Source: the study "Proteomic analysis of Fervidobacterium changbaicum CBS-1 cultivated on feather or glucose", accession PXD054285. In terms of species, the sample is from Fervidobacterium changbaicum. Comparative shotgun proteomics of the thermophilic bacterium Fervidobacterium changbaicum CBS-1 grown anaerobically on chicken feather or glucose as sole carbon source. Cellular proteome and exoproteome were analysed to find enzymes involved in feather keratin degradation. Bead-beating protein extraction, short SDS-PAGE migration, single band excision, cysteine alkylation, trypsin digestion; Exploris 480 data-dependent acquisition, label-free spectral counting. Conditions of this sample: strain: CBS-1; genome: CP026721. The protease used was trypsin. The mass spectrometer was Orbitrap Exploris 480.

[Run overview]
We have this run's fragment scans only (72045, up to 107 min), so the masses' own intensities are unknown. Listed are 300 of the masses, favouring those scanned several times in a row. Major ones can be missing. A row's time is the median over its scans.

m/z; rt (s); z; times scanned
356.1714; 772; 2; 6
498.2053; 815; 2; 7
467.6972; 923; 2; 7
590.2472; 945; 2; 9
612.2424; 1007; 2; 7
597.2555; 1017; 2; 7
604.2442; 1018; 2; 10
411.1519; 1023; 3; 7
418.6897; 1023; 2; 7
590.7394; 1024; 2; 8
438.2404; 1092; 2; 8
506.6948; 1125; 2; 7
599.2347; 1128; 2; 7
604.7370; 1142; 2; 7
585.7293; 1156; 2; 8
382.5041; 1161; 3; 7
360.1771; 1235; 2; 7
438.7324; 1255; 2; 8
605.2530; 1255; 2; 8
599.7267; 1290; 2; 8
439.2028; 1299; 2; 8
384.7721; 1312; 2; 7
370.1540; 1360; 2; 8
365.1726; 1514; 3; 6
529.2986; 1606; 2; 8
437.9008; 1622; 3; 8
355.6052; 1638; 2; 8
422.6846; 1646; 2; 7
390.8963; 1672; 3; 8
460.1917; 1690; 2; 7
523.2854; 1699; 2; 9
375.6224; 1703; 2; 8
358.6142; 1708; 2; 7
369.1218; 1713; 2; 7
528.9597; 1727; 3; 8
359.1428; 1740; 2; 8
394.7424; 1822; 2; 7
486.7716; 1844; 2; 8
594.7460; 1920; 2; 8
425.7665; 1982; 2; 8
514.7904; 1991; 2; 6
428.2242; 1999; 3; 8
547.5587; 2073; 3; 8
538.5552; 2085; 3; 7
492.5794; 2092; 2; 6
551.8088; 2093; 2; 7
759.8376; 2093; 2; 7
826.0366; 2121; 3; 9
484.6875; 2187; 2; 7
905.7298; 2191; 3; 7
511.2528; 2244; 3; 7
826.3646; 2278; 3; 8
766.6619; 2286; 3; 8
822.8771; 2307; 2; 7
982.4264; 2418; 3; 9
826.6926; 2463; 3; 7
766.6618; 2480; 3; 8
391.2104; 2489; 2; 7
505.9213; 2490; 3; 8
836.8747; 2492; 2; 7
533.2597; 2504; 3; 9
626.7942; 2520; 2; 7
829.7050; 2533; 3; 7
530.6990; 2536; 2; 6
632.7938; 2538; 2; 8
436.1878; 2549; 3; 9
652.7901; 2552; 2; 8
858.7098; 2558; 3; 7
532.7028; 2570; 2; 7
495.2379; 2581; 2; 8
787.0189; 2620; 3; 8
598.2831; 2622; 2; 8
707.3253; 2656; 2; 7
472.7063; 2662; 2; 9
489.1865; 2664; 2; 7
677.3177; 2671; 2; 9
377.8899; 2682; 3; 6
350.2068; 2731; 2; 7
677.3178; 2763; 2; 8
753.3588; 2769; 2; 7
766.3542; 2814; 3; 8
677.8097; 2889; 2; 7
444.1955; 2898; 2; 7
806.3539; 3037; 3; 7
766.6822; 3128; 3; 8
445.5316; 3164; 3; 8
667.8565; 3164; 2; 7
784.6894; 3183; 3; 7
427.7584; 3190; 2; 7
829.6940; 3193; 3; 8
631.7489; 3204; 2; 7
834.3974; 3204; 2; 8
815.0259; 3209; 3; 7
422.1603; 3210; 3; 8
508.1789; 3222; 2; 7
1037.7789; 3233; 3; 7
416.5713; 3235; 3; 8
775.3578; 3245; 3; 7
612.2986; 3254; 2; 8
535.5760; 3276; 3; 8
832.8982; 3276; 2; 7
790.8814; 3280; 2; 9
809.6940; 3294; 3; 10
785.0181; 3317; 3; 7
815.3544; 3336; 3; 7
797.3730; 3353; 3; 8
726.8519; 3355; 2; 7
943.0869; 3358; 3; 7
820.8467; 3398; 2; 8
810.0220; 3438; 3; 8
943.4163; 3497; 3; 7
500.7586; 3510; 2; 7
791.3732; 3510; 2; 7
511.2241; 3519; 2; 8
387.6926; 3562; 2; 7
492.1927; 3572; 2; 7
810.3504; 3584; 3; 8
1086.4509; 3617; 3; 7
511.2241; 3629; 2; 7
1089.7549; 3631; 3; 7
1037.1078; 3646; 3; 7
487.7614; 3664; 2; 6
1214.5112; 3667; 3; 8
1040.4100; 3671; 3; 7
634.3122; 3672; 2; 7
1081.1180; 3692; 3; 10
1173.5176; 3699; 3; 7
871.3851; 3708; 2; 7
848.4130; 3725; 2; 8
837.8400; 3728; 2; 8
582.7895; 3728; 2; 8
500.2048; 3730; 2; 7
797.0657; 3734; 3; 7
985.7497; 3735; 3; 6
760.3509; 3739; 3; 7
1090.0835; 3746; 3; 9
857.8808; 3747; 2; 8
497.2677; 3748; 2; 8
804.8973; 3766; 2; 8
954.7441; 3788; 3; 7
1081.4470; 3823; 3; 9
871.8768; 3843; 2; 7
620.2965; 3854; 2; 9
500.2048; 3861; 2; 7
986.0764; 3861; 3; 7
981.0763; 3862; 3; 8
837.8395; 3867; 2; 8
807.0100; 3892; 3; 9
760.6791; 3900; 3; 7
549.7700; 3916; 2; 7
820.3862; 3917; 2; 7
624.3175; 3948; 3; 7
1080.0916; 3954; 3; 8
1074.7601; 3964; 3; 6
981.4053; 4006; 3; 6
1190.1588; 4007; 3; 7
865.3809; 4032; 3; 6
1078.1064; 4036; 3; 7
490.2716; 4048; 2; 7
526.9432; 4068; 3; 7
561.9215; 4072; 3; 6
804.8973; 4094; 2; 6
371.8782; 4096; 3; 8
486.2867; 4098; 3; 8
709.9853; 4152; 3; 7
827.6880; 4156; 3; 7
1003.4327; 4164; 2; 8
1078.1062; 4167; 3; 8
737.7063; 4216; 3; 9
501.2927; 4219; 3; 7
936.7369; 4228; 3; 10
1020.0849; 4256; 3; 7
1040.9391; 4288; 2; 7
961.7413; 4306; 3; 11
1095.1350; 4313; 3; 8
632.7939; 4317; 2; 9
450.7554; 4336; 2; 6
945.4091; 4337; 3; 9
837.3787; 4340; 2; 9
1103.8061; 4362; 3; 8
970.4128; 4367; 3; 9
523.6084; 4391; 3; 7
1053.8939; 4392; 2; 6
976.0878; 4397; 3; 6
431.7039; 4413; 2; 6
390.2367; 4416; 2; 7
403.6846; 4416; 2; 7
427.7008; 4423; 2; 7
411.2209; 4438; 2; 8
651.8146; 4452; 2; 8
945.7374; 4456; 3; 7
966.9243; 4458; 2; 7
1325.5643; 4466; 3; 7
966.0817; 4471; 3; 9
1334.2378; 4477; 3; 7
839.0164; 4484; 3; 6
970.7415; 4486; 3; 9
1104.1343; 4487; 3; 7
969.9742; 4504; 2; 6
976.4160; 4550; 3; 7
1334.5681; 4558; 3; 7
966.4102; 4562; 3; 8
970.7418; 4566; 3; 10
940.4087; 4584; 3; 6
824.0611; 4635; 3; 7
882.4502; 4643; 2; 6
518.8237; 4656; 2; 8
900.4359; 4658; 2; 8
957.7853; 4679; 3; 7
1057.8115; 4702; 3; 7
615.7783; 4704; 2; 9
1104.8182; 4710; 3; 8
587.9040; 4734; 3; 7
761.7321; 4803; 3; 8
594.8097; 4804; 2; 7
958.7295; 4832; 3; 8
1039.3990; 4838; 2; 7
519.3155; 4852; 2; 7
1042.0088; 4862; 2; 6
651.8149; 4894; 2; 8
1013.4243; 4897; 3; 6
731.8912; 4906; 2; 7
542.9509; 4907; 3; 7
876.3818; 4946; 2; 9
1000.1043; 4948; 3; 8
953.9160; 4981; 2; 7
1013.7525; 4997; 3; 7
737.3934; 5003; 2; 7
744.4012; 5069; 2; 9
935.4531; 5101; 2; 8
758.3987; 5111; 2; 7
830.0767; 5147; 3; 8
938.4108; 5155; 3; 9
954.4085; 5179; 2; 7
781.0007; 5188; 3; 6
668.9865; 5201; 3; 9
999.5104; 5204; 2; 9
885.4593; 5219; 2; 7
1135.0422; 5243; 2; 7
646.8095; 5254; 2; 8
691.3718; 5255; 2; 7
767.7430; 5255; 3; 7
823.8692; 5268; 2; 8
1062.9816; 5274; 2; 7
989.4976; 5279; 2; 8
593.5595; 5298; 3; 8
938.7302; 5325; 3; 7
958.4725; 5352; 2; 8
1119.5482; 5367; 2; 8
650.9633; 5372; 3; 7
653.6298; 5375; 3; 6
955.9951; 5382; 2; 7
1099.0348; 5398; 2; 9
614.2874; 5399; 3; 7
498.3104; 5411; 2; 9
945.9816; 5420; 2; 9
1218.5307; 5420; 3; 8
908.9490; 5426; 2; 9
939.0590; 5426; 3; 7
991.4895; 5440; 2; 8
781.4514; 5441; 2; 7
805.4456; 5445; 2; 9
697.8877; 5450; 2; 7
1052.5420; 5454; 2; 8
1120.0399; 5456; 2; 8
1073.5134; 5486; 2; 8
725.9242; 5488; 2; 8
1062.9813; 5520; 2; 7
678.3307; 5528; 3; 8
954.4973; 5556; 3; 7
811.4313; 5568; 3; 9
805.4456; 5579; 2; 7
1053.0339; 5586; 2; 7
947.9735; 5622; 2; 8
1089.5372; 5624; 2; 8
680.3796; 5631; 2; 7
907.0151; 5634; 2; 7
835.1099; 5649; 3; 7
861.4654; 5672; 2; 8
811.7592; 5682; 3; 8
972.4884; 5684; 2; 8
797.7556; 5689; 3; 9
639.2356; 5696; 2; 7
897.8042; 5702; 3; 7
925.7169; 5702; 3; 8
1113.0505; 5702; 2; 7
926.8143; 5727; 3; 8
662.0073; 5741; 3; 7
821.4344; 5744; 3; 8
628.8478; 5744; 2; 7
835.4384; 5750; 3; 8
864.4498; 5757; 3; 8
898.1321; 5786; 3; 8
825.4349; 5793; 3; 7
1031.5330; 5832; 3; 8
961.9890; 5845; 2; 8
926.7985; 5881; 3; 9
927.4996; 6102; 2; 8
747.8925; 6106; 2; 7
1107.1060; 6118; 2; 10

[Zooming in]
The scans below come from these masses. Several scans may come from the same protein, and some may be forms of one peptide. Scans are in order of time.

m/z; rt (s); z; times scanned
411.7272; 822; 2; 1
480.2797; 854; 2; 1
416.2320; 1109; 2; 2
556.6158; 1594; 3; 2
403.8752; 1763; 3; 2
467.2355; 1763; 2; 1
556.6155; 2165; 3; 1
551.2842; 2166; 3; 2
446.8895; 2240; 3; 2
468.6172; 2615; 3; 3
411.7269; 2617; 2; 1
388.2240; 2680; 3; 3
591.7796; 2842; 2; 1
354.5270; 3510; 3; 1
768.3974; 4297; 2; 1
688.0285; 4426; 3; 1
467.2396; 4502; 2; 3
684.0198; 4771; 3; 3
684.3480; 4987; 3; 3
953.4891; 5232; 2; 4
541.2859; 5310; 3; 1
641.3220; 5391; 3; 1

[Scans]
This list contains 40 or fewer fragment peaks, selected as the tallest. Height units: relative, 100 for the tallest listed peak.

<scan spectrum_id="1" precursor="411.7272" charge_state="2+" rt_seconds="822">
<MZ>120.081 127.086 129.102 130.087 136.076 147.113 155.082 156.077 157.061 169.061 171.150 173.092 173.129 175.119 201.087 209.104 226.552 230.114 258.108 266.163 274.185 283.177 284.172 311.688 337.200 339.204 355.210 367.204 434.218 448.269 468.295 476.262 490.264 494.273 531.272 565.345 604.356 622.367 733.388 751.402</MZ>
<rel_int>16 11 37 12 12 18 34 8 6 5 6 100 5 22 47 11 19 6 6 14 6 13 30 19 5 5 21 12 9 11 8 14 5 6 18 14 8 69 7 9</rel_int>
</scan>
Matched peaks: 147.11 y1 +K, 284.17 y2 +H, 355.21 y3 +A, 468.30 y4 +L, 565.35 y5 +P, 283.18 y5^2, 622.37 y6 +G, 311.69 y6^2, 201.09 b2 +AE, 258.11 b3 +G, 129.10 y1-18, 130.09 y1-17, 266.16 y2-18, 337.20 y3-18, 367.20 y7-18^2, 173.09 a2, 230.11 a3, 127.09 int(GP-28), 155.08 int(GP), 209.10 int(AH), 339.20 int(GPLA)
Best candidate: AEGPLAHK
Probability correct: 99%
Next best: none found

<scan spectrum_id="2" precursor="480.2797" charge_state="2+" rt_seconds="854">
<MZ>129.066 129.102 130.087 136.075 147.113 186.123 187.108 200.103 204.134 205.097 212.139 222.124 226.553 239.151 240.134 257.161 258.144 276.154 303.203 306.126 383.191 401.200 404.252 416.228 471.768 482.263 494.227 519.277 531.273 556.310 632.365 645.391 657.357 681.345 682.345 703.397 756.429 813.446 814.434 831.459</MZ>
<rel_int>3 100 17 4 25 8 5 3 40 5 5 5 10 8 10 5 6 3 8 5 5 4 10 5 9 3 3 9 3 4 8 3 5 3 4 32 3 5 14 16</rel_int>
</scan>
Matched peaks: 147.11 y1 +K, 204.13 y2 +G, 303.20 y3 +V, 404.25 y4 +T, 519.28 y5 +D, 632.37 y6 +I, 703.40 y7 +A, 831.46 y8 +Q, 416.23 y8^2, 257.16 b2 +KQ, 556.31 b5 +AID, 657.36 b6 +T, 756.43 b7 +V, 813.45 b8 +G, 129.10 y1-18, 130.09 y1-17, 186.12 y2-18, 187.11 y2-17, 814.43 y8-17, 239.15 b2-18, 240.13 b2-17, 212.14 b4-18^2, 471.77 p-17^2, 200.10 int(QA), 258.14 int(TVG), 401.20 int(AIDT)
Best candidate: KQAIDTVGK
Probability correct: 99%
Next best: none found

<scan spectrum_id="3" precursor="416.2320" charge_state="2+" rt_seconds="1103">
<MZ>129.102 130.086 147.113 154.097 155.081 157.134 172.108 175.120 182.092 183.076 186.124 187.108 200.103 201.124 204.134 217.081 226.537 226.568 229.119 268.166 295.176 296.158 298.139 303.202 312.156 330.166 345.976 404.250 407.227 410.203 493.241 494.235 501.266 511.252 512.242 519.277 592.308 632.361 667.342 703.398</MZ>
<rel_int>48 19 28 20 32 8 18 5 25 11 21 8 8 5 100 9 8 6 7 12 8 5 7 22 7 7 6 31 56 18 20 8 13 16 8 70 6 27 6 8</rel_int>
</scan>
Against scan 2, the neutral mass is about 128.10 Da lighter. Recurring here: scan 2's y1, y2, y3, y4, y5, y6 and y7.
Matched peaks: 147.11 y1 +K, 204.13 y2 +G, 303.20 y3 +V, 404.25 y4 +T, 519.28 y5 +D, 632.36 y6 +I, 703.40 y7 +A, 200.10 b2 +QA, 129.10 y1-18, 130.09 y1-17, 186.12 y2-18, 187.11 y2-17, 501.27 y5-18, 182.09 b2-18, 183.08 b2-17, 295.18 b3-18, 296.16 b3-17, 410.20 b4-18, 511.25 b5-18, 667.34 b7-18, 172.11 a2, 407.23 p-18^2, 201.12 int(TV), 217.08 int(DT), 229.12 int(ID), 312.16 int(IDT-18), 330.17 int(IDT)
Best candidate: QAIDTVGK
Probability correct: 99%
Next best: none found

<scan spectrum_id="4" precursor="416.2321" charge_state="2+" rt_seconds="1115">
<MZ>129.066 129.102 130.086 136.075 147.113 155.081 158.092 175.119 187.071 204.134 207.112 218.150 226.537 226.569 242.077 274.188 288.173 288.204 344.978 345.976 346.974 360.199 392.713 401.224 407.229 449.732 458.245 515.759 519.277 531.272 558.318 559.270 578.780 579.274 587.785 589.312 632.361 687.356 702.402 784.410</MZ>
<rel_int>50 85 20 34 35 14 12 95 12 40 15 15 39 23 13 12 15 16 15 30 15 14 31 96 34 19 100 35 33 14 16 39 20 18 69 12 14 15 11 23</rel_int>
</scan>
Same precursor as scan 3 and at about the same time. Recurring here: scan 3's y1, y2, y5 and y6.
Matched peaks: 147.11 y1 +K, 204.13 y2 +G, 519.28 y5 +DTV, 632.36 y6 +I, 129.10 y1-18, 130.09 y1-17, 407.23 p-18^2
Best candidate: QAIDTVGK
Probability correct: 90%
Next best: none found

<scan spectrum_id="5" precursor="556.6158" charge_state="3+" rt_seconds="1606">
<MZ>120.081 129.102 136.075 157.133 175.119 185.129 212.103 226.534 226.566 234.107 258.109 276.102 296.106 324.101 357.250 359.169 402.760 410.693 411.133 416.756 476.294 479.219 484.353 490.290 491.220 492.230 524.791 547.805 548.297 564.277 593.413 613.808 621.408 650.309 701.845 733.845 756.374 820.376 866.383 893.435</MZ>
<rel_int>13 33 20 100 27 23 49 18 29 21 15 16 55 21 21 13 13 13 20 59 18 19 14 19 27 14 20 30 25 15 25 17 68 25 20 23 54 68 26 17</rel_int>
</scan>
Matched peaks: 175.12 y1 +R, 820.38 y6, 410.69 y6^2, 479.22 y7^2 +H, 564.28 y9^2 +GI, 613.81 y10^2 +V, 185.13 b2 +AL, 756.37 y6-64, 893.44 y7-64, 733.85 y12-17^2, 157.13 a2, 136.08 immonium Y
Best candidate: ALQEVGIHPTHM(ox)YR
Probability correct: 90%
Next best: none found

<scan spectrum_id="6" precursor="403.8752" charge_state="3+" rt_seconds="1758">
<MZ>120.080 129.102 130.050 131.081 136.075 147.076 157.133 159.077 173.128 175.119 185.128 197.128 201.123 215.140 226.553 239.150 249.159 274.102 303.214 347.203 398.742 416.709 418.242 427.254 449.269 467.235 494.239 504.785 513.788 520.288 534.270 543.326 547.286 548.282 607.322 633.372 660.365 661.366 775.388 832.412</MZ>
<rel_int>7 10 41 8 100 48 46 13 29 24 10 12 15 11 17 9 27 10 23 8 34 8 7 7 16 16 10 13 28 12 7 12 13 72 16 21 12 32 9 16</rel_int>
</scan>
Matched peaks: 175.12 y1 +R, 303.21 y2 +K, 418.24 y3 +D, 547.29 y4 +E, 660.37 y5 +L, 775.39 y6 +D, 832.41 y7 +G, 416.71 y7^2, 467.24 y8^2 +T, 249.16 a2, 274.10 int(TGD), 136.08 immonium Y
Best candidate: YLTGDLEDKR
Probability correct: 99%
Next best: none found

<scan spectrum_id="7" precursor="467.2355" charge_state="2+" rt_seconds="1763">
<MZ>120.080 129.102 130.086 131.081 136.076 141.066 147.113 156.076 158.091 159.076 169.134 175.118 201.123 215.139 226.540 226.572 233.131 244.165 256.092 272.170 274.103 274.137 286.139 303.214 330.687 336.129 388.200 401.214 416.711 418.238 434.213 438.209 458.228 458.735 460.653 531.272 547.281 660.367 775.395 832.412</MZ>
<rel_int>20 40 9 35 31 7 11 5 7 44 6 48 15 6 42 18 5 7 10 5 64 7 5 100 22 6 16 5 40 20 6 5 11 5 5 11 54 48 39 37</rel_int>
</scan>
Against scan 6, the neutral mass is about 276.15 Da lighter. Recurring here: scan 6's y1, y2, y3, y4, y5, y6, y7 and y7^2.
Matched peaks: 175.12 y1 +R, 303.21 y2 +K, 418.24 y3 +D, 547.28 y4 +E, 660.37 y5 +L, 330.69 y5^2, 775.40 y6 +D, 388.20 y6^2, 832.41 y7 +G, 416.71 y7^2, 159.08 b2 +TG, 274.10 b3 +D, 158.09 y1-17, 401.21 y3-17, 141.07 b2-18, 256.09 b3-18, 131.08 a2, 458.23 p-18^2, 286.14 int(GDL)
Best candidate: TGDLEDKR
Probability correct: 99%
Next best: none found

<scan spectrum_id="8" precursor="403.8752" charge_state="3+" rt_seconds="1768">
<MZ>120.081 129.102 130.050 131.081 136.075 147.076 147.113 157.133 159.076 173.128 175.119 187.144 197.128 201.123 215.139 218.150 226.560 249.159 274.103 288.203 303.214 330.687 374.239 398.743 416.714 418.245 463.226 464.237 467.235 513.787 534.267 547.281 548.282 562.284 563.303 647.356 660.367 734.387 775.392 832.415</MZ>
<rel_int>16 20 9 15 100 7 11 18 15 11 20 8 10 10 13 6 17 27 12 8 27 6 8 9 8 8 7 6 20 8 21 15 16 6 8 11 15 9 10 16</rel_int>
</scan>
Same precursor as scan 6 and at about the same time. Recurring here: scan 6's y2, y3, y4, y5, y6, y7, y7^2 and y8^2.
Matched peaks: 175.12 y1 +R, 303.21 y2 +K, 418.25 y3 +D, 547.28 y4 +E, 660.37 y5 +L, 330.69 y5^2, 775.39 y6 +D, 832.42 y7 +G, 416.71 y7^2, 467.24 y8^2 +T, 249.16 a2, 131.08 int(TG-28), 159.08 int(TG), 187.14 int(LT-28), 197.13 int(LT-18), 215.14 int(LT), 274.10 int(TGD), 136.08 immonium Y
Best candidate: YLTGDLEDKR
Probability correct: 99%
Next best: none found

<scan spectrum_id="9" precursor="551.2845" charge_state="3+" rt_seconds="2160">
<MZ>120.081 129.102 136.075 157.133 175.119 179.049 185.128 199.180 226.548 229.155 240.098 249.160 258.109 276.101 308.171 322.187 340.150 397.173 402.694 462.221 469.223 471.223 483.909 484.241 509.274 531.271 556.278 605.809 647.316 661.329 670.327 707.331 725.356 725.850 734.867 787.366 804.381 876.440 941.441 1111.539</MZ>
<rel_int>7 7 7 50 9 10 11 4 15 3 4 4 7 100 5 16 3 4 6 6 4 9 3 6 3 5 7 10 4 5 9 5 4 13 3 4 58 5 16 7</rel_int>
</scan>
Against scan 5, the neutral mass is about 15.99 Da lighter. Recurring here: scan 5's b2 and y1. Shifted by that mass, divided by the ion's charge: that scan's y6 to 804.38, y6^2 to 402.69, y7^2 to 471.22, y9^2 to 556.28, y10^2 to 605.81.
Matched peaks: 175.12 y1 +R, 469.22 y3 +MY, 707.33 y5 +TH, 804.38 y6 +P, 402.69 y6^2, 941.44 y7 +H, 471.22 y7^2, 1111.54 y9 +GI, 556.28 y9^2, 605.81 y10^2 +V, 670.33 y11^2 +E, 185.13 b2 +AL, 462.22 y7-18^2, 661.33 y11-18^2, 725.36 y12-18^2, 725.85 y12-17^2, 157.13 a2, 240.10 int(QE-18), 258.11 int(QE), 308.17 int(GIH), 136.08 immonium Y
Best candidate: ALQEVGIHPTHMYR
Probability correct: 99%
Next best: none found

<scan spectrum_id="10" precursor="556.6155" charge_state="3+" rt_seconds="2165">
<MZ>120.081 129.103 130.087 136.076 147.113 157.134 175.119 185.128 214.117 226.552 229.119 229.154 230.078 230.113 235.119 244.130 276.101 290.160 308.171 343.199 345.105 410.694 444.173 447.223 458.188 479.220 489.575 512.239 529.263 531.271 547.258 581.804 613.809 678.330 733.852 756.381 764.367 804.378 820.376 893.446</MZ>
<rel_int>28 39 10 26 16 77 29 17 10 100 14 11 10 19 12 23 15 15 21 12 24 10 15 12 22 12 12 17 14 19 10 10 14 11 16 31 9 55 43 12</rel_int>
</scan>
The same precursor as scan 5, but 9 min later. Recurring here: scan 5's b2, y1, y6, y6^2, y7^2 and y10^2.
Matched peaks: 175.12 y1 +R, 820.38 y6, 410.69 y6^2, 479.22 y7^2 +H, 613.81 y10^2 +VGI, 678.33 y11^2 +E, 185.13 b2 +AL, 756.38 y6-64, 447.22 y7-64^2, 733.85 y12-17^2, 157.13 a2, 308.17 int(GIH), 136.08 immonium Y
Best candidate: ALQEVGIHPTHM(ox)YR
Probability correct: 90%
Next best: none found

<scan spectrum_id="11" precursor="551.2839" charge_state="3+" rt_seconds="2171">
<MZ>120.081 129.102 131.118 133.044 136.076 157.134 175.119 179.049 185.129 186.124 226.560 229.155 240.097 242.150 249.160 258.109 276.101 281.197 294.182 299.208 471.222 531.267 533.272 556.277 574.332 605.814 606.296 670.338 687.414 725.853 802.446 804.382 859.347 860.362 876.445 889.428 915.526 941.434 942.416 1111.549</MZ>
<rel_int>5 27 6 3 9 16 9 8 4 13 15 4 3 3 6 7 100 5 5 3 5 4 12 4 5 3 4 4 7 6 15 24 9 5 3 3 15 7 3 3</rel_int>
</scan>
Same precursor as scan 9 and at about the same time. Shared peaks include that scan's y1, y6, y7, y7^2, y9, y9^2, y10^2 and y11^2.
Matched peaks: 175.12 y1 +R, 804.38 y6, 941.43 y7 +H, 471.22 y7^2, 1111.55 y9 +GI, 556.28 y9^2, 605.81 y10^2 +V, 670.34 y11^2 +E, 185.13 b2 +AL, 725.85 y12-17^2, 157.13 a2, 136.08 immonium Y
Best candidate: ALQEVGIHPTHMYR
Probability correct: 99%
Next best: none found

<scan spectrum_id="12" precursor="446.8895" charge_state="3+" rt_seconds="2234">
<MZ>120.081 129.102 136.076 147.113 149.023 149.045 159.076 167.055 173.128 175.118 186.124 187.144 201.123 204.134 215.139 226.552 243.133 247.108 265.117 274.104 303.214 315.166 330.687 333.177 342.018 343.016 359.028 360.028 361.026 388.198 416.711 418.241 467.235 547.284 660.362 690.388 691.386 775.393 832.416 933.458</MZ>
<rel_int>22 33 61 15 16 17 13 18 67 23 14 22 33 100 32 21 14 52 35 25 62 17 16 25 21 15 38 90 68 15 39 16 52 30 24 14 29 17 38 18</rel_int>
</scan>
Relative to scan 6, this peptide measures about 129.04 Da heavier. The peaks in common include that scan's y2, y3, y4, y5, y6, y7, y7^2 and y8^2.
Matched peaks: 175.12 y1 +R, 303.21 y2 +K, 418.24 y3 +D, 547.28 y4 +E, 660.36 y5 +L, 330.69 y5^2, 775.39 y6 +D, 388.20 y6^2, 832.42 y7 +G, 416.71 y7^2, 933.46 y8 +T, 467.24 y8^2, 265.12 a2, 274.10 int(TGD), 136.08 immonium Y
Best candidate: EYLTGDLEDKR
Probability correct: 99%
Next best: none found

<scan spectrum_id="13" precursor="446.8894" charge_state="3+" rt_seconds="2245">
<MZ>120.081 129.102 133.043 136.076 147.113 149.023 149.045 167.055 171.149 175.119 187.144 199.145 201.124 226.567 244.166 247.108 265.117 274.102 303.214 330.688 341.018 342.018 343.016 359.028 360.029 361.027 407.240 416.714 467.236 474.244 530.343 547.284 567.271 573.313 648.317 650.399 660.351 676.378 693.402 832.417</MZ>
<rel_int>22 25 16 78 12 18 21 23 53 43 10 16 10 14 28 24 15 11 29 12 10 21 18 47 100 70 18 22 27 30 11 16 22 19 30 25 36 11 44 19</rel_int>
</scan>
The same precursor as scan 12 and at about the same time. Recurring here: scan 12's y1, y2, y4, y5^2, y7, y7^2 and y8^2.
Matched peaks: 175.12 y1 +R, 303.21 y2 +K, 547.28 y4 +ED, 330.69 y5^2 +L, 832.42 y7 +GD, 416.71 y7^2, 467.24 y8^2 +T, 265.12 a2, 274.10 int(TGD), 136.08 immonium Y
Best candidate: EYLTGDLEDKR
Probability correct: 99%
Next best: none found

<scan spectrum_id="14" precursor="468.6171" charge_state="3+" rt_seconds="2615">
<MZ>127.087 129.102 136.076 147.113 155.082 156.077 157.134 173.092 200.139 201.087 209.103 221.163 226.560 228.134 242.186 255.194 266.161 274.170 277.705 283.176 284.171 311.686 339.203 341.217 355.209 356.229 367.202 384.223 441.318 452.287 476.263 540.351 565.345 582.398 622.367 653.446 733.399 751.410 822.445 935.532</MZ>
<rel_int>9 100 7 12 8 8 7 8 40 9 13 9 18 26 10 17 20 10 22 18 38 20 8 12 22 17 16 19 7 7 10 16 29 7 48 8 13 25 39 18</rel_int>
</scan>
Compared with scan 1, this peptide measures about 581.39 Da heavier. Recurring here: scan 1's y1, y2, y3, y5, y5^2, y6 and y6^2.
Matched peaks: 147.11 y1 +K, 284.17 y2 +H, 355.21 y3 +A, 565.35 y5 +PL, 283.18 y5^2, 622.37 y6 +G, 311.69 y6^2, 751.41 y7 +E, 822.45 y8 +A, 935.53 y9 +L, 242.19 b2 +IK, 356.23 b3 +N, 582.40 b5 +IL, 129.10 y1-18, 266.16 y2-18, 733.40 y7-18, 367.20 y7-18^2, 339.20 b3-17, 452.29 b4-17, 127.09 int(GP-28), 155.08 int(GP), 173.09 int(AE-28), 200.14 int(NI-28), 201.09 int(AE), 209.10 int(AH), 228.13 int(NI), 341.22 int(NIL)
Best candidate: IKNILAEGPLAHK
Probability correct: 99%
Next best: none found

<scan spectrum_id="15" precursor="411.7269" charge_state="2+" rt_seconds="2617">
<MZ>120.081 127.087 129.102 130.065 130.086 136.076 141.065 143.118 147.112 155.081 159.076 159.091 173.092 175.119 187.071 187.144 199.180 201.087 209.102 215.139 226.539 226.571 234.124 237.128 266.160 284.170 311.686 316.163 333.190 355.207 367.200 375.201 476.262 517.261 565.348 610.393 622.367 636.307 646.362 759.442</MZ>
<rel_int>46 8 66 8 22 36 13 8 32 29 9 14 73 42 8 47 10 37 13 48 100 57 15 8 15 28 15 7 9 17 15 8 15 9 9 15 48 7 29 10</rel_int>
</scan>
The same precursor as scan 1, but 30 min later. Shared peaks include scan 1's b2, y1, y2, y3, y5, y6 and y6^2.
Matched peaks: 147.11 y1 +K, 284.17 y2 +H, 355.21 y3 +A, 565.35 y5 +PL, 622.37 y6 +G, 311.69 y6^2, 201.09 b2 +AE, 129.10 y1-18, 130.09 y1-17, 266.16 y2-18, 367.20 y7-18^2, 173.09 a2
Best candidate: AEGPLAHK
Probability correct: 99%
Next best: none found

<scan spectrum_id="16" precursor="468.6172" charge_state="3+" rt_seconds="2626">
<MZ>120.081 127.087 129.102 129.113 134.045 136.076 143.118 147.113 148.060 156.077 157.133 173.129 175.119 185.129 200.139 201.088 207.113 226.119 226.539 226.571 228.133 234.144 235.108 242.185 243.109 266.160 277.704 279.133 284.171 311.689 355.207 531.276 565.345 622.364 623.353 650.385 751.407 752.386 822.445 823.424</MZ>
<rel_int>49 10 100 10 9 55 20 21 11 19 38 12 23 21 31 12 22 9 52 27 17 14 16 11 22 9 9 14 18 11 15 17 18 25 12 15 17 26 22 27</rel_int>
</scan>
The same precursor as scan 14 and at about the same time. Recurring here: that scan's y1, y2, y3, y5, y6, y6^2, y7 and y8.
Matched peaks: 147.11 y1 +K, 284.17 y2 +H, 355.21 y3 +A, 565.35 y5 +PL, 622.36 y6 +G, 311.69 y6^2, 751.41 y7 +E, 822.45 y8 +A, 242.19 b2 +IK, 129.10 y1-18, 266.16 y2-18
Best candidate: IKNILAEGPLAHK
Probability correct: 99%
Next best: none found

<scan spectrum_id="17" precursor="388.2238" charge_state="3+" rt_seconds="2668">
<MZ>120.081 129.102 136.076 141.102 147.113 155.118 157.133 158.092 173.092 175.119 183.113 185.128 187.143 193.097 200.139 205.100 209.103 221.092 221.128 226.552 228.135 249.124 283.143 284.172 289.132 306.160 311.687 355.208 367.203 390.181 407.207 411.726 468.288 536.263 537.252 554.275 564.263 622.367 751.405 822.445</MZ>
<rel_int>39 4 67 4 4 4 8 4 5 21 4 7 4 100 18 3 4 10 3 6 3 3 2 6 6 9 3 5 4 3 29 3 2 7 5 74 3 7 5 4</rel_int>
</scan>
Against scan 14, the neutral mass is about 241.18 Da lighter. The peaks in common include scan 14's y1, y2, y3, y6, y6^2, y7 and y8.
Matched peaks: 147.11 y1 +K, 284.17 y2 +H, 355.21 y3 +A, 468.29 y4 +L, 622.37 y6 +GP, 311.69 y6^2, 751.41 y7 +E, 822.45 y8 +A, 411.73 y8^2, 228.14 b2 +NI, 129.10 y1-18, 367.20 y7-18^2, 200.14 a2
Best candidate: NILAEGPLAHK
Probability correct: 90%
Next best: none found

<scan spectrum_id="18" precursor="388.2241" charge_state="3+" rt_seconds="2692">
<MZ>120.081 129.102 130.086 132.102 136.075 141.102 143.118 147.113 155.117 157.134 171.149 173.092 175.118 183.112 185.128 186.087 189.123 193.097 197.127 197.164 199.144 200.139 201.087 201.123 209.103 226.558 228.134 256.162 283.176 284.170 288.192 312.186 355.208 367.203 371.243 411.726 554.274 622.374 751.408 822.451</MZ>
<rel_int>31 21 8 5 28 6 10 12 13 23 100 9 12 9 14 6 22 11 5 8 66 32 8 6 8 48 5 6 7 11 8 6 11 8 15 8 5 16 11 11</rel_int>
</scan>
Same precursor as scan 17 and at about the same time. The peaks in common include scan 17's b2, y1, y2, y3, y6, y7, y8 and y8^2.
Matched peaks: 147.11 y1 +K, 284.17 y2 +H, 355.21 y3 +A, 283.18 y5^2 +PL, 622.37 y6 +G, 751.41 y7 +E, 822.45 y8 +A, 411.73 y8^2, 228.13 b2 +NI, 129.10 y1-18, 130.09 y1-17, 367.20 y7-18^2, 200.14 a2
Best candidate: NILAEGPLAHK
Probability correct: 99%
Next best: none found

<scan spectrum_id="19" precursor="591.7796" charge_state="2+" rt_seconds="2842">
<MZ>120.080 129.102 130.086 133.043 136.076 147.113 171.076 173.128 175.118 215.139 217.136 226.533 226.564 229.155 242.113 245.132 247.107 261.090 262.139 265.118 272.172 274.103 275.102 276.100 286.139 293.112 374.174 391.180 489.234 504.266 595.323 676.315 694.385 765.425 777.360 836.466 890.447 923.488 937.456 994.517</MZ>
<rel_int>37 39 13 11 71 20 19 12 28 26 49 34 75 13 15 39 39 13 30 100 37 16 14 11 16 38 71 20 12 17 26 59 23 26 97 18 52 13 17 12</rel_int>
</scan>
Compared with scan 13, the neutral mass is about 156.10 Da lighter. Moved by the same mass: scan 13's y2 to 147.11 (y1 here), y4 to 391.18 (y3 here), y7 to 676.32 (y6 here).
Matched peaks: 147.11 y1 +K, 262.14 y2 +D, 391.18 y3 +E, 504.27 y4 +L, 676.32 y6 +GD, 777.36 y7 +T, 890.45 y8 +L, 293.11 b2 +EY, 129.10 y1-18, 130.09 y1-17, 275.10 b2-18, 489.23 b4-18, 265.12 a2, 215.14 int(LT), 274.10 int(TGD), 286.14 int(GDL), 136.08 immonium Y
Best candidate: EYLTGDLEDK
Probability correct: 99%
Next best: none found

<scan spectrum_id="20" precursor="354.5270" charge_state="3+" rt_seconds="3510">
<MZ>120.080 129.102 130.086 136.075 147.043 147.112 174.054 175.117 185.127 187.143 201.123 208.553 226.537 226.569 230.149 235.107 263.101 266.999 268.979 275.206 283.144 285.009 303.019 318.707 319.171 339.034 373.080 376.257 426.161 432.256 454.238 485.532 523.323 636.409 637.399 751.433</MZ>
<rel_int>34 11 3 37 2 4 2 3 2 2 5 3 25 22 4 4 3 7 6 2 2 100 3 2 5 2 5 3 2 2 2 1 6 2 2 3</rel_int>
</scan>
Matched peaks: 147.11 y1 +K, 275.21 y2 +K, 376.26 y3 +T, 523.32 y4 +F, 636.41 y5 +I, 318.71 y5^2, 751.43 y6 +D, 426.16 b3 +YFD, 129.10 y1-18, 130.09 y1-17, 283.14 a2, 120.08 immonium F, 136.08 immonium Y
Best candidate: YFDIFTKK
Probability correct: 99%
Next best: none found

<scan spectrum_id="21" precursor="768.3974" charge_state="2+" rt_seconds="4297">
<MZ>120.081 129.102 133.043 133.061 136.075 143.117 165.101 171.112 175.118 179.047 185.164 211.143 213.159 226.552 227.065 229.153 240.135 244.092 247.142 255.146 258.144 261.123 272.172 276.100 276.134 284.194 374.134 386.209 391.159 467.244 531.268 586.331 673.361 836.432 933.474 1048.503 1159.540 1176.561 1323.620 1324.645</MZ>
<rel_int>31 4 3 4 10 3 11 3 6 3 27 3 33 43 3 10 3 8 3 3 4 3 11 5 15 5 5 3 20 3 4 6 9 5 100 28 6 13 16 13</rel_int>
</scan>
Matched peaks: 175.12 y1 +R, 272.17 y2 +P, 386.21 y3 +N, 586.33 y5 +SL, 673.36 y6 +S, 836.43 y7 +Y, 933.47 y8 +P, 467.24 y8^2, 1048.50 y9 +D, 1176.56 y10 +Q, 1323.62 y11 +F, 213.16 b2 +IV, 255.15 y2-17, 1159.54 y10-17, 185.16 a2, 244.09 int(QD), 247.14 int(VF), 261.12 int(PY), 276.13 int(FQ), 391.16 int(FQD), 120.08 immonium F, 136.08 immonium Y
Best candidate: IVFQDPYSSLNPR
Probability correct: 99%
Next best: none found

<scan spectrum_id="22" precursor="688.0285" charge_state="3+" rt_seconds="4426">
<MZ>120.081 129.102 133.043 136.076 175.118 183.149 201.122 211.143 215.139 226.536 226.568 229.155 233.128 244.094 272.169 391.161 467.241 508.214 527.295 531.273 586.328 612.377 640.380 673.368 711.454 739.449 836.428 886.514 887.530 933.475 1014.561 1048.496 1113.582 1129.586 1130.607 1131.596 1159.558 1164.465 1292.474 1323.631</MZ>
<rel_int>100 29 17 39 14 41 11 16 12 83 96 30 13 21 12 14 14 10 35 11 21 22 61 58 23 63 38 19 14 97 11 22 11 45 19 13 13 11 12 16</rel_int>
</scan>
Compared with scan 21, this peptide measures about 526.28 Da heavier. Shared peaks include that scan's y2, y5, y6, y7, y8, y8^2, y9 and y11. Moved by the same mass: scan 21's b2 to 739.45 (b6 here).
Matched peaks: 175.12 y1 +R, 272.17 y2 +P, 586.33 y5 +SLN, 673.37 y6 +S, 836.43 y7 +Y, 933.48 y8 +P, 467.24 y8^2, 1048.50 y9 +D, 1323.63 y11 +FQ, 527.30 b4, 640.38 b5 +I, 739.45 b6 +V, 886.51 b7 +F, 1014.56 b8 +Q, 1129.59 b9 +D, 1159.56 y10-17, 612.38 a5, 711.45 a6, 201.12 int(SL), 244.09 int(QD), 391.16 int(FQD), 120.08 immonium F, 136.08 immonium Y
Best candidate: REIQIVFQDPYSSLNPR
Probability correct: 99%
Next best: none found

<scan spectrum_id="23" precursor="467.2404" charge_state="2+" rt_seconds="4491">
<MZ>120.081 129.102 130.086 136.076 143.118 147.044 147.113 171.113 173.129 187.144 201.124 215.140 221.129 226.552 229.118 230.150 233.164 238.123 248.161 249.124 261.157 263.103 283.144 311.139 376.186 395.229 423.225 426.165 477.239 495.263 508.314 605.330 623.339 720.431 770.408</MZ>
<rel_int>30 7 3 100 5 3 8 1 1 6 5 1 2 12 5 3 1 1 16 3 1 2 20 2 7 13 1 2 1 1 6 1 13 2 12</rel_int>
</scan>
Relative to scan 20, this peptide measures about 128.09 Da lighter. The peaks in common include that scan's b3 and y1. Moved by the same mass: scan 20's y3 to 248.16 (y2 here), y4 to 395.23 (y3 here), y5 to 508.31 (y4 here), y6 to 623.34 (y5 here).
Matched peaks: 147.11 y1 +K, 248.16 y2 +T, 395.23 y3 +F, 508.31 y4 +I, 623.34 y5 +D, 770.41 y6 +F, 311.14 b2 +YF, 426.17 b3 +D, 129.10 y1-18, 130.09 y1-17, 230.15 y2-18, 605.33 y5-18, 283.14 a2, 201.12 int(DI-28), 221.13 int(FT-28), 229.12 int(DI), 249.12 int(FT), 263.10 int(FD), 376.19 int(FDI), 120.08 immonium F, 136.08 immonium Y
Best candidate: YFDIFTK
Probability correct: 99%
Next best: none found

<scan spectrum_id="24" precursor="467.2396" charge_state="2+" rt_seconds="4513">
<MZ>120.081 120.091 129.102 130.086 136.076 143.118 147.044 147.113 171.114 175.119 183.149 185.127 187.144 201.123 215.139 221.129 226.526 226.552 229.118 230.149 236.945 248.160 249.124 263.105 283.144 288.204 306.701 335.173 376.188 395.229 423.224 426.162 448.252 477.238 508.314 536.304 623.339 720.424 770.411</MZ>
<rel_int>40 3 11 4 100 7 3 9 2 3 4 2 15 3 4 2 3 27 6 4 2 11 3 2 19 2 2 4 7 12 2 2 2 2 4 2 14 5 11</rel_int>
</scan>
The same precursor as scan 23 and at about the same time. The peaks in common include scan 23's b3, y1, y2, y3, y4, y5 and y6.
Matched peaks: 147.11 y1 +K, 248.16 y2 +T, 395.23 y3 +F, 508.31 y4 +I, 623.34 y5 +D, 770.41 y6 +F, 426.16 b3 +YFD, 129.10 y1-18, 130.09 y1-17, 230.15 y2-18, 283.14 a2, 201.12 int(DI-28), 221.13 int(FT-28), 229.12 int(DI), 249.12 int(FT), 263.11 int(FD), 376.19 int(FDI), 477.24 int(DIFT), 120.08 immonium F, 136.08 immonium Y
Best candidate: YFDIFTK
Probability correct: 99%
Next best: none found

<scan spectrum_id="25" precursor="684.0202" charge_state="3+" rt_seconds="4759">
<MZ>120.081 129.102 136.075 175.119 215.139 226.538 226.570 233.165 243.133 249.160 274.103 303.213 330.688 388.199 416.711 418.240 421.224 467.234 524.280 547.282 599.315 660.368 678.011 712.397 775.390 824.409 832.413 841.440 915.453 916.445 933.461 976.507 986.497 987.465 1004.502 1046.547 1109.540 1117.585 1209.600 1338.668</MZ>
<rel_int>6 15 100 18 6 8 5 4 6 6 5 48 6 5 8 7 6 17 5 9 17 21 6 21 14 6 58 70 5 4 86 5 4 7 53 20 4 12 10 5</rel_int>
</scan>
Relative to scan 12, this peptide measures about 711.39 Da heavier. Recurring here: that scan's y5, y5^2, y6, y6^2, y7, y7^2, y8 and y8^2.
Matched peaks: 175.12 y1 +R, 303.21 y2 +K, 418.24 y3 +D, 547.28 y4 +E, 660.37 y5 +L, 330.69 y5^2, 775.39 y6 +D, 388.20 y6^2, 832.41 y7 +G, 416.71 y7^2, 933.46 y8 +T, 467.23 y8^2, 1046.55 y9 +L, 1209.60 y10 +Y, 599.32 b6, 712.40 b7 +L, 841.44 b8 +E, 421.22 b8^2, 1004.50 b9 +Y, 1117.59 b10 +L, 915.45 y8-18, 824.41 b8-17, 986.50 b9-18, 976.51 a9, 678.01 p-18^3, 215.14 int(LT), 243.13 int(LE), 274.10 int(TGD), 136.08 immonium Y
Best candidate: KGENGLLEYLTGDLEDKR
Probability correct: 99%
Next best: none found

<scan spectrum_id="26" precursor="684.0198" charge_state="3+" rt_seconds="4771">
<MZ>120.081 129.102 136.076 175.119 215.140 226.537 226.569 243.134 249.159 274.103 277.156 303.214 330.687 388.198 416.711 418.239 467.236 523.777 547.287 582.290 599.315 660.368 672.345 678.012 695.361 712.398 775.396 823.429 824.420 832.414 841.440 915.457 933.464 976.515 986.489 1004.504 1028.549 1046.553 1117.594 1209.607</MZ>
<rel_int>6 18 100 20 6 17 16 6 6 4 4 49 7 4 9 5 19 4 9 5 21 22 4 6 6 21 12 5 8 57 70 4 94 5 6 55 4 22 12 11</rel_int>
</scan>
Same precursor as scan 25 and at about the same time. Recurring here: that scan's y6, y6^2, y7, y7^2, y8, y8^2, y9 and y10.
Matched peaks: 175.12 y1 +R, 303.21 y2 +K, 418.24 y3 +D, 547.29 y4 +E, 660.37 y5 +L, 330.69 y5^2, 775.40 y6 +D, 388.20 y6^2, 832.41 y7 +G, 416.71 y7^2, 933.46 y8 +T, 467.24 y8^2, 1046.55 y9 +L, 523.78 y9^2, 1209.61 y10 +Y, 599.32 b6, 712.40 b7 +L, 841.44 b8 +E, 1004.50 b9 +Y, 1117.59 b10 +L, 915.46 y8-18, 582.29 b6-17, 823.43 b8-18, 824.42 b8-17, 986.49 b9-18, 976.52 a9, 678.01 p-18^3, 215.14 int(LT), 243.13 int(LE), 249.16 int(YL-28), 274.10 int(TGD), 277.16 int(YL), 136.08 immonium Y
Best candidate: KGENGLLEYLTGDLEDKR
Probability correct: 99%
Next best: none found

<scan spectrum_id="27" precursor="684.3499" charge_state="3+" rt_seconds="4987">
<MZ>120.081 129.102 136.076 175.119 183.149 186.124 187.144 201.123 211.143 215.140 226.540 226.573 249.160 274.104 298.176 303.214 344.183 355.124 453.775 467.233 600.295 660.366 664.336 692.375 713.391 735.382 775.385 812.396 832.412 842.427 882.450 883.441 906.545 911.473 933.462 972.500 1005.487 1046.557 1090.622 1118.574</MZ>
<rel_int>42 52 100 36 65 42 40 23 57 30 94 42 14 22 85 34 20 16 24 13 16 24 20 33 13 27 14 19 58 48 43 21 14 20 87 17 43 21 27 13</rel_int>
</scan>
Against scan 25, the neutral mass is about 0.99 Da heavier. Shared peaks include scan 25's y1, y2, y5, y6, y7, y8, y8^2 and y9. Moved by the same mass: scan 25's b6 to 600.30, b7 to 713.39, b8 to 842.43, b9 to 1005.49, b10 to 1118.57.
Matched peaks: 175.12 y1 +R, 303.21 y2 +K, 660.37 y5 +LED, 775.39 y6 +D, 832.41 y7 +G, 933.46 y8 +T, 467.23 y8^2, 1046.56 y9 +L, 186.12 b2 +KG, 600.30 b6, 713.39 b7 +L, 842.43 b8 +E, 1005.49 b9 +Y, 1118.57 b10 +L, 274.10 int(TGD), 136.08 immonium Y
Best candidate: KGEN(deam)GLLEYLTGDLEDKR
Probability correct: 90%
Next best: none found

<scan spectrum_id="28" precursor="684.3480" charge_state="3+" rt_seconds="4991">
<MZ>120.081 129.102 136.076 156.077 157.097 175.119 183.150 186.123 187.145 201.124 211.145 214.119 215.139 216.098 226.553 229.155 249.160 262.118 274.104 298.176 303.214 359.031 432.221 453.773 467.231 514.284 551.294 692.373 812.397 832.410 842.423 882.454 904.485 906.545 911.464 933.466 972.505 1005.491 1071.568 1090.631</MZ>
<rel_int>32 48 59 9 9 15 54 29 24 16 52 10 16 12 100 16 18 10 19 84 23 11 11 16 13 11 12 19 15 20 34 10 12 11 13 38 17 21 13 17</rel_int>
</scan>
The same precursor as scan 27 and at about the same time. Recurring here: scan 27's b2, b8, b9, y1, y2, y7, y8 and y8^2.
Matched peaks: 175.12 y1 +R, 303.21 y2 +K, 832.41 y7, 933.47 y8 +T, 467.23 y8^2, 186.12 b2 +KG, 842.42 b8, 1005.49 b9 +Y, 274.10 int(TGD), 136.08 immonium Y
Best candidate: KGEN(deam)GLLEYLTGDLEDKR
Probability correct: 80%
Next best: none found

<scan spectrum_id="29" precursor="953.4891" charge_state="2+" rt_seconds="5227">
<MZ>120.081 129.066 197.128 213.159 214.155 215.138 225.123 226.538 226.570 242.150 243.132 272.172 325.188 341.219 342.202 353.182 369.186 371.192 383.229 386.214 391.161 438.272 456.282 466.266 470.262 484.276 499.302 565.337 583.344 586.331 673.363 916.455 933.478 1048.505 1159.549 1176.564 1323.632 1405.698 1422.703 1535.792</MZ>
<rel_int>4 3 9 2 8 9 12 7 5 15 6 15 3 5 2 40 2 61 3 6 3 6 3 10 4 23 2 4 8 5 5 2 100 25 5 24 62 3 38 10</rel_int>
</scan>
Against scan 22, this peptide measures about 156.10 Da lighter. Recurring here: scan 22's y2, y5, y6, y8, y9 and y11. Moved by the same mass: that scan's b4 to 371.19 (b3 here), b5 to 484.28 (b4 here), b6 to 583.34 (b5 here).
Matched peaks: 272.17 y2 +PR, 386.21 y3 +N, 499.30 y4 +L, 586.33 y5 +S, 673.36 y6 +S, 933.48 y8 +PY, 1048.51 y9 +D, 1176.56 y10 +Q, 1323.63 y11 +F, 1422.70 y12 +V, 1535.79 y13 +I, 243.13 b2 +EI, 371.19 b3 +Q, 484.28 b4 +I, 583.34 b5 +V, 369.19 y3-17, 916.46 y8-17, 225.12 b2-18, 353.18 b3-18, 466.27 b4-18, 565.34 b5-18, 215.14 a2, 456.28 a4, 213.16 int(IV), 214.16 int(IQ-28), 242.15 int(IQ), 325.19 int(LNP), 341.22 int(QIV), 391.16 int(FQD), 120.08 immonium F
Best candidate: EIQIVFQDPYSSLNPR
Probability correct: 99%
Next best: none found

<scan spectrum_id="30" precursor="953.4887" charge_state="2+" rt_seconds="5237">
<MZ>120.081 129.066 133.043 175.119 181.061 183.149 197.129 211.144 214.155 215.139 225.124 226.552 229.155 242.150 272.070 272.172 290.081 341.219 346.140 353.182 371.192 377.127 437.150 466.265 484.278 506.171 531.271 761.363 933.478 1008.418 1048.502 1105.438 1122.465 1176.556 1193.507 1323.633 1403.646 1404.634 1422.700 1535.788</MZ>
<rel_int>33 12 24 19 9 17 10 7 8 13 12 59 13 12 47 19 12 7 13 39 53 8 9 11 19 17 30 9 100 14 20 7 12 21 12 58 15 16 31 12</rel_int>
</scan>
Same precursor as scan 29 and at about the same time. Shared peaks include scan 29's b4, y2, y8, y9, y10, y11, y12 and y13.
Matched peaks: 175.12 y1 +R, 272.17 y2 +P, 933.48 y8, 1048.50 y9 +D, 1176.56 y10 +Q, 1323.63 y11 +F, 1422.70 y12 +V, 1535.79 y13 +I, 371.19 b3 +EIQ, 484.28 b4 +I, 225.12 b2-18, 353.18 b3-18, 466.27 b4-18, 215.14 a2, 214.16 int(IQ-28), 242.15 int(IQ), 341.22 int(QIV), 120.08 immonium F
Best candidate: EIQIVFQDPYSSLNPR
Probability correct: 99%
Next best: none found

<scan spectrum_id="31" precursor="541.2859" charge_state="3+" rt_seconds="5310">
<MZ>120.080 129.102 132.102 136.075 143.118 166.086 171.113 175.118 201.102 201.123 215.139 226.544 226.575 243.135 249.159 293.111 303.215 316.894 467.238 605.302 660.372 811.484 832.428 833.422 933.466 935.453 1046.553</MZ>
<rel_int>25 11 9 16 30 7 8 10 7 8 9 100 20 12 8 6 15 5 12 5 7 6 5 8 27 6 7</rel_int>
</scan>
Compared with scan 12, this peptide measures about 283.19 Da heavier. The peaks in common include scan 12's y1, y2, y5, y7, y8 and y8^2.
Matched peaks: 175.12 y1 +R, 303.22 y2 +K, 660.37 y5 +LED, 832.43 y7 +GD, 933.47 y8 +T, 467.24 y8^2, 1046.55 y9 +L, 605.30 y10^2 +Y, 171.11 b2 +GL, 143.12 a2, 136.08 immonium Y
Best candidate: GLLEYLTGDLEDKR
Probability correct: 99%
Next best: none found

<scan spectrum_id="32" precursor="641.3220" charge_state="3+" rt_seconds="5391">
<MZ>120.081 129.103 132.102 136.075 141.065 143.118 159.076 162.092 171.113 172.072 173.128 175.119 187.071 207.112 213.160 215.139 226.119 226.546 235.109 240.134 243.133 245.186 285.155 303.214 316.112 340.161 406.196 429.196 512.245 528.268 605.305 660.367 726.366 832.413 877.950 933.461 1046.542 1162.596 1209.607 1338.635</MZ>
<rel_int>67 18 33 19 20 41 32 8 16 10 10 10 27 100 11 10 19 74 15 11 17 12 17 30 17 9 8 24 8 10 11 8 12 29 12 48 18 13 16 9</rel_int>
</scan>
Against scan 26, this peptide measures about 128.09 Da lighter. Recurring here: scan 26's y1, y2, y5, y7, y8, y9 and y10.
Matched peaks: 175.12 y1 +R, 303.21 y2 +K, 660.37 y5 +LED, 832.41 y7 +GD, 933.46 y8 +T, 1046.54 y9 +L, 1209.61 y10 +Y, 605.31 y10^2, 1338.64 y11 +E, 726.37 y12^2 +L, 187.07 b2 +GE, 159.08 a2, 285.16 int(NGL), 406.20 int(LEY), 136.08 immonium Y
Best candidate: GENGLLEYLTGDLEDKR
Probability correct: 99%
Next best: none found

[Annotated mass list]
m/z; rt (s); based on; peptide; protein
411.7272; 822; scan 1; AEGPLAHK; Peptide ABC transporter ATP-binding protein (A0ABX5QU85)
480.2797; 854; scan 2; KQAIDTVGK; Peptide ABC transporter ATP-binding protein (A0ABX5QU85)
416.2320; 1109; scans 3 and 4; QAIDTVGK; Peptide ABC transporter ATP-binding protein (A0ABX5QU85)
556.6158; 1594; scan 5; ALQEVGIHPTHM(ox)YR; Peptide ABC transporter ATP-binding protein (A0ABX5QU85)
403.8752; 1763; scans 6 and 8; YLTGDLEDKR; Peptide ABC transporter ATP-binding protein (A0ABX5QU85)
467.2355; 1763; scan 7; TGDLEDKR; Peptide ABC transporter ATP-binding protein (A0ABX5QU85)
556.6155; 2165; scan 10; ALQEVGIHPTHM(ox)YR; Peptide ABC transporter ATP-binding protein (A0ABX5QU85)
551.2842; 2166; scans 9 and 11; ALQEVGIHPTHMYR; Peptide ABC transporter ATP-binding protein (A0ABX5QU85)
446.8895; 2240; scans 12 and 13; EYLTGDLEDKR; Peptide ABC transporter ATP-binding protein (A0ABX5QU85)
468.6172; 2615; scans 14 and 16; IKNILAEGPLAHK; Peptide ABC transporter ATP-binding protein (A0ABX5QU85)
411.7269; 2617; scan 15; AEGPLAHK; Peptide ABC transporter ATP-binding protein (A0ABX5QU85)
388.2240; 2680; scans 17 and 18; NILAEGPLAHK; Peptide ABC transporter ATP-binding protein (A0ABX5QU85)
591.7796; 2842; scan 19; EYLTGDLEDK; Peptide ABC transporter ATP-binding protein (A0ABX5QU85)
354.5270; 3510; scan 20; YFDIFTKK; Peptide ABC transporter ATP-binding protein (A0ABX5QU85)
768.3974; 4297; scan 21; IVFQDPYSSLNPR; Peptide ABC transporter ATP-binding protein (A0ABX5QU85)
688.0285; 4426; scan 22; REIQIVFQDPYSSLNPR; Peptide ABC transporter ATP-binding protein (A0ABX5QU85)
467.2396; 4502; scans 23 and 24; YFDIFTK; Peptide ABC transporter ATP-binding protein (A0ABX5QU85)
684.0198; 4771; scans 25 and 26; KGENGLLEYLTGDLEDKR; Peptide ABC transporter ATP-binding protein (A0ABX5QU85)
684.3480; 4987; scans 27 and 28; KGEN(deam)GLLEYLTGDLEDKR; Peptide ABC transporter ATP-binding protein (A0ABX5QU85)
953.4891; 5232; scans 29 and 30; EIQIVFQDPYSSLNPR; Peptide ABC transporter ATP-binding protein (A0ABX5QU85)
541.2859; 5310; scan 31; GLLEYLTGDLEDKR; Peptide ABC transporter ATP-binding protein (A0ABX5QU85)
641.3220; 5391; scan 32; GENGLLEYLTGDLEDKR; Peptide ABC transporter ATP-binding protein (A0ABX5QU85)

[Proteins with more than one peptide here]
- Scans 1, 2, 3, 4, 5, 6, 7, 8, 9, 10, 11, 12, 13, 14, 15, 16, 17, 18, 19, 20, 21, 22, 23, 24, 25, 26, 27, 29, 30, 31 and 32: 18 peptides of Peptide ABC transporter ATP-binding protein (CBS1_10015, A0ABX5QU85). These scans cover residues 134-158, 163-179, 182-194 and 199-221 of its 394 residues. Scan 28 may belong here too.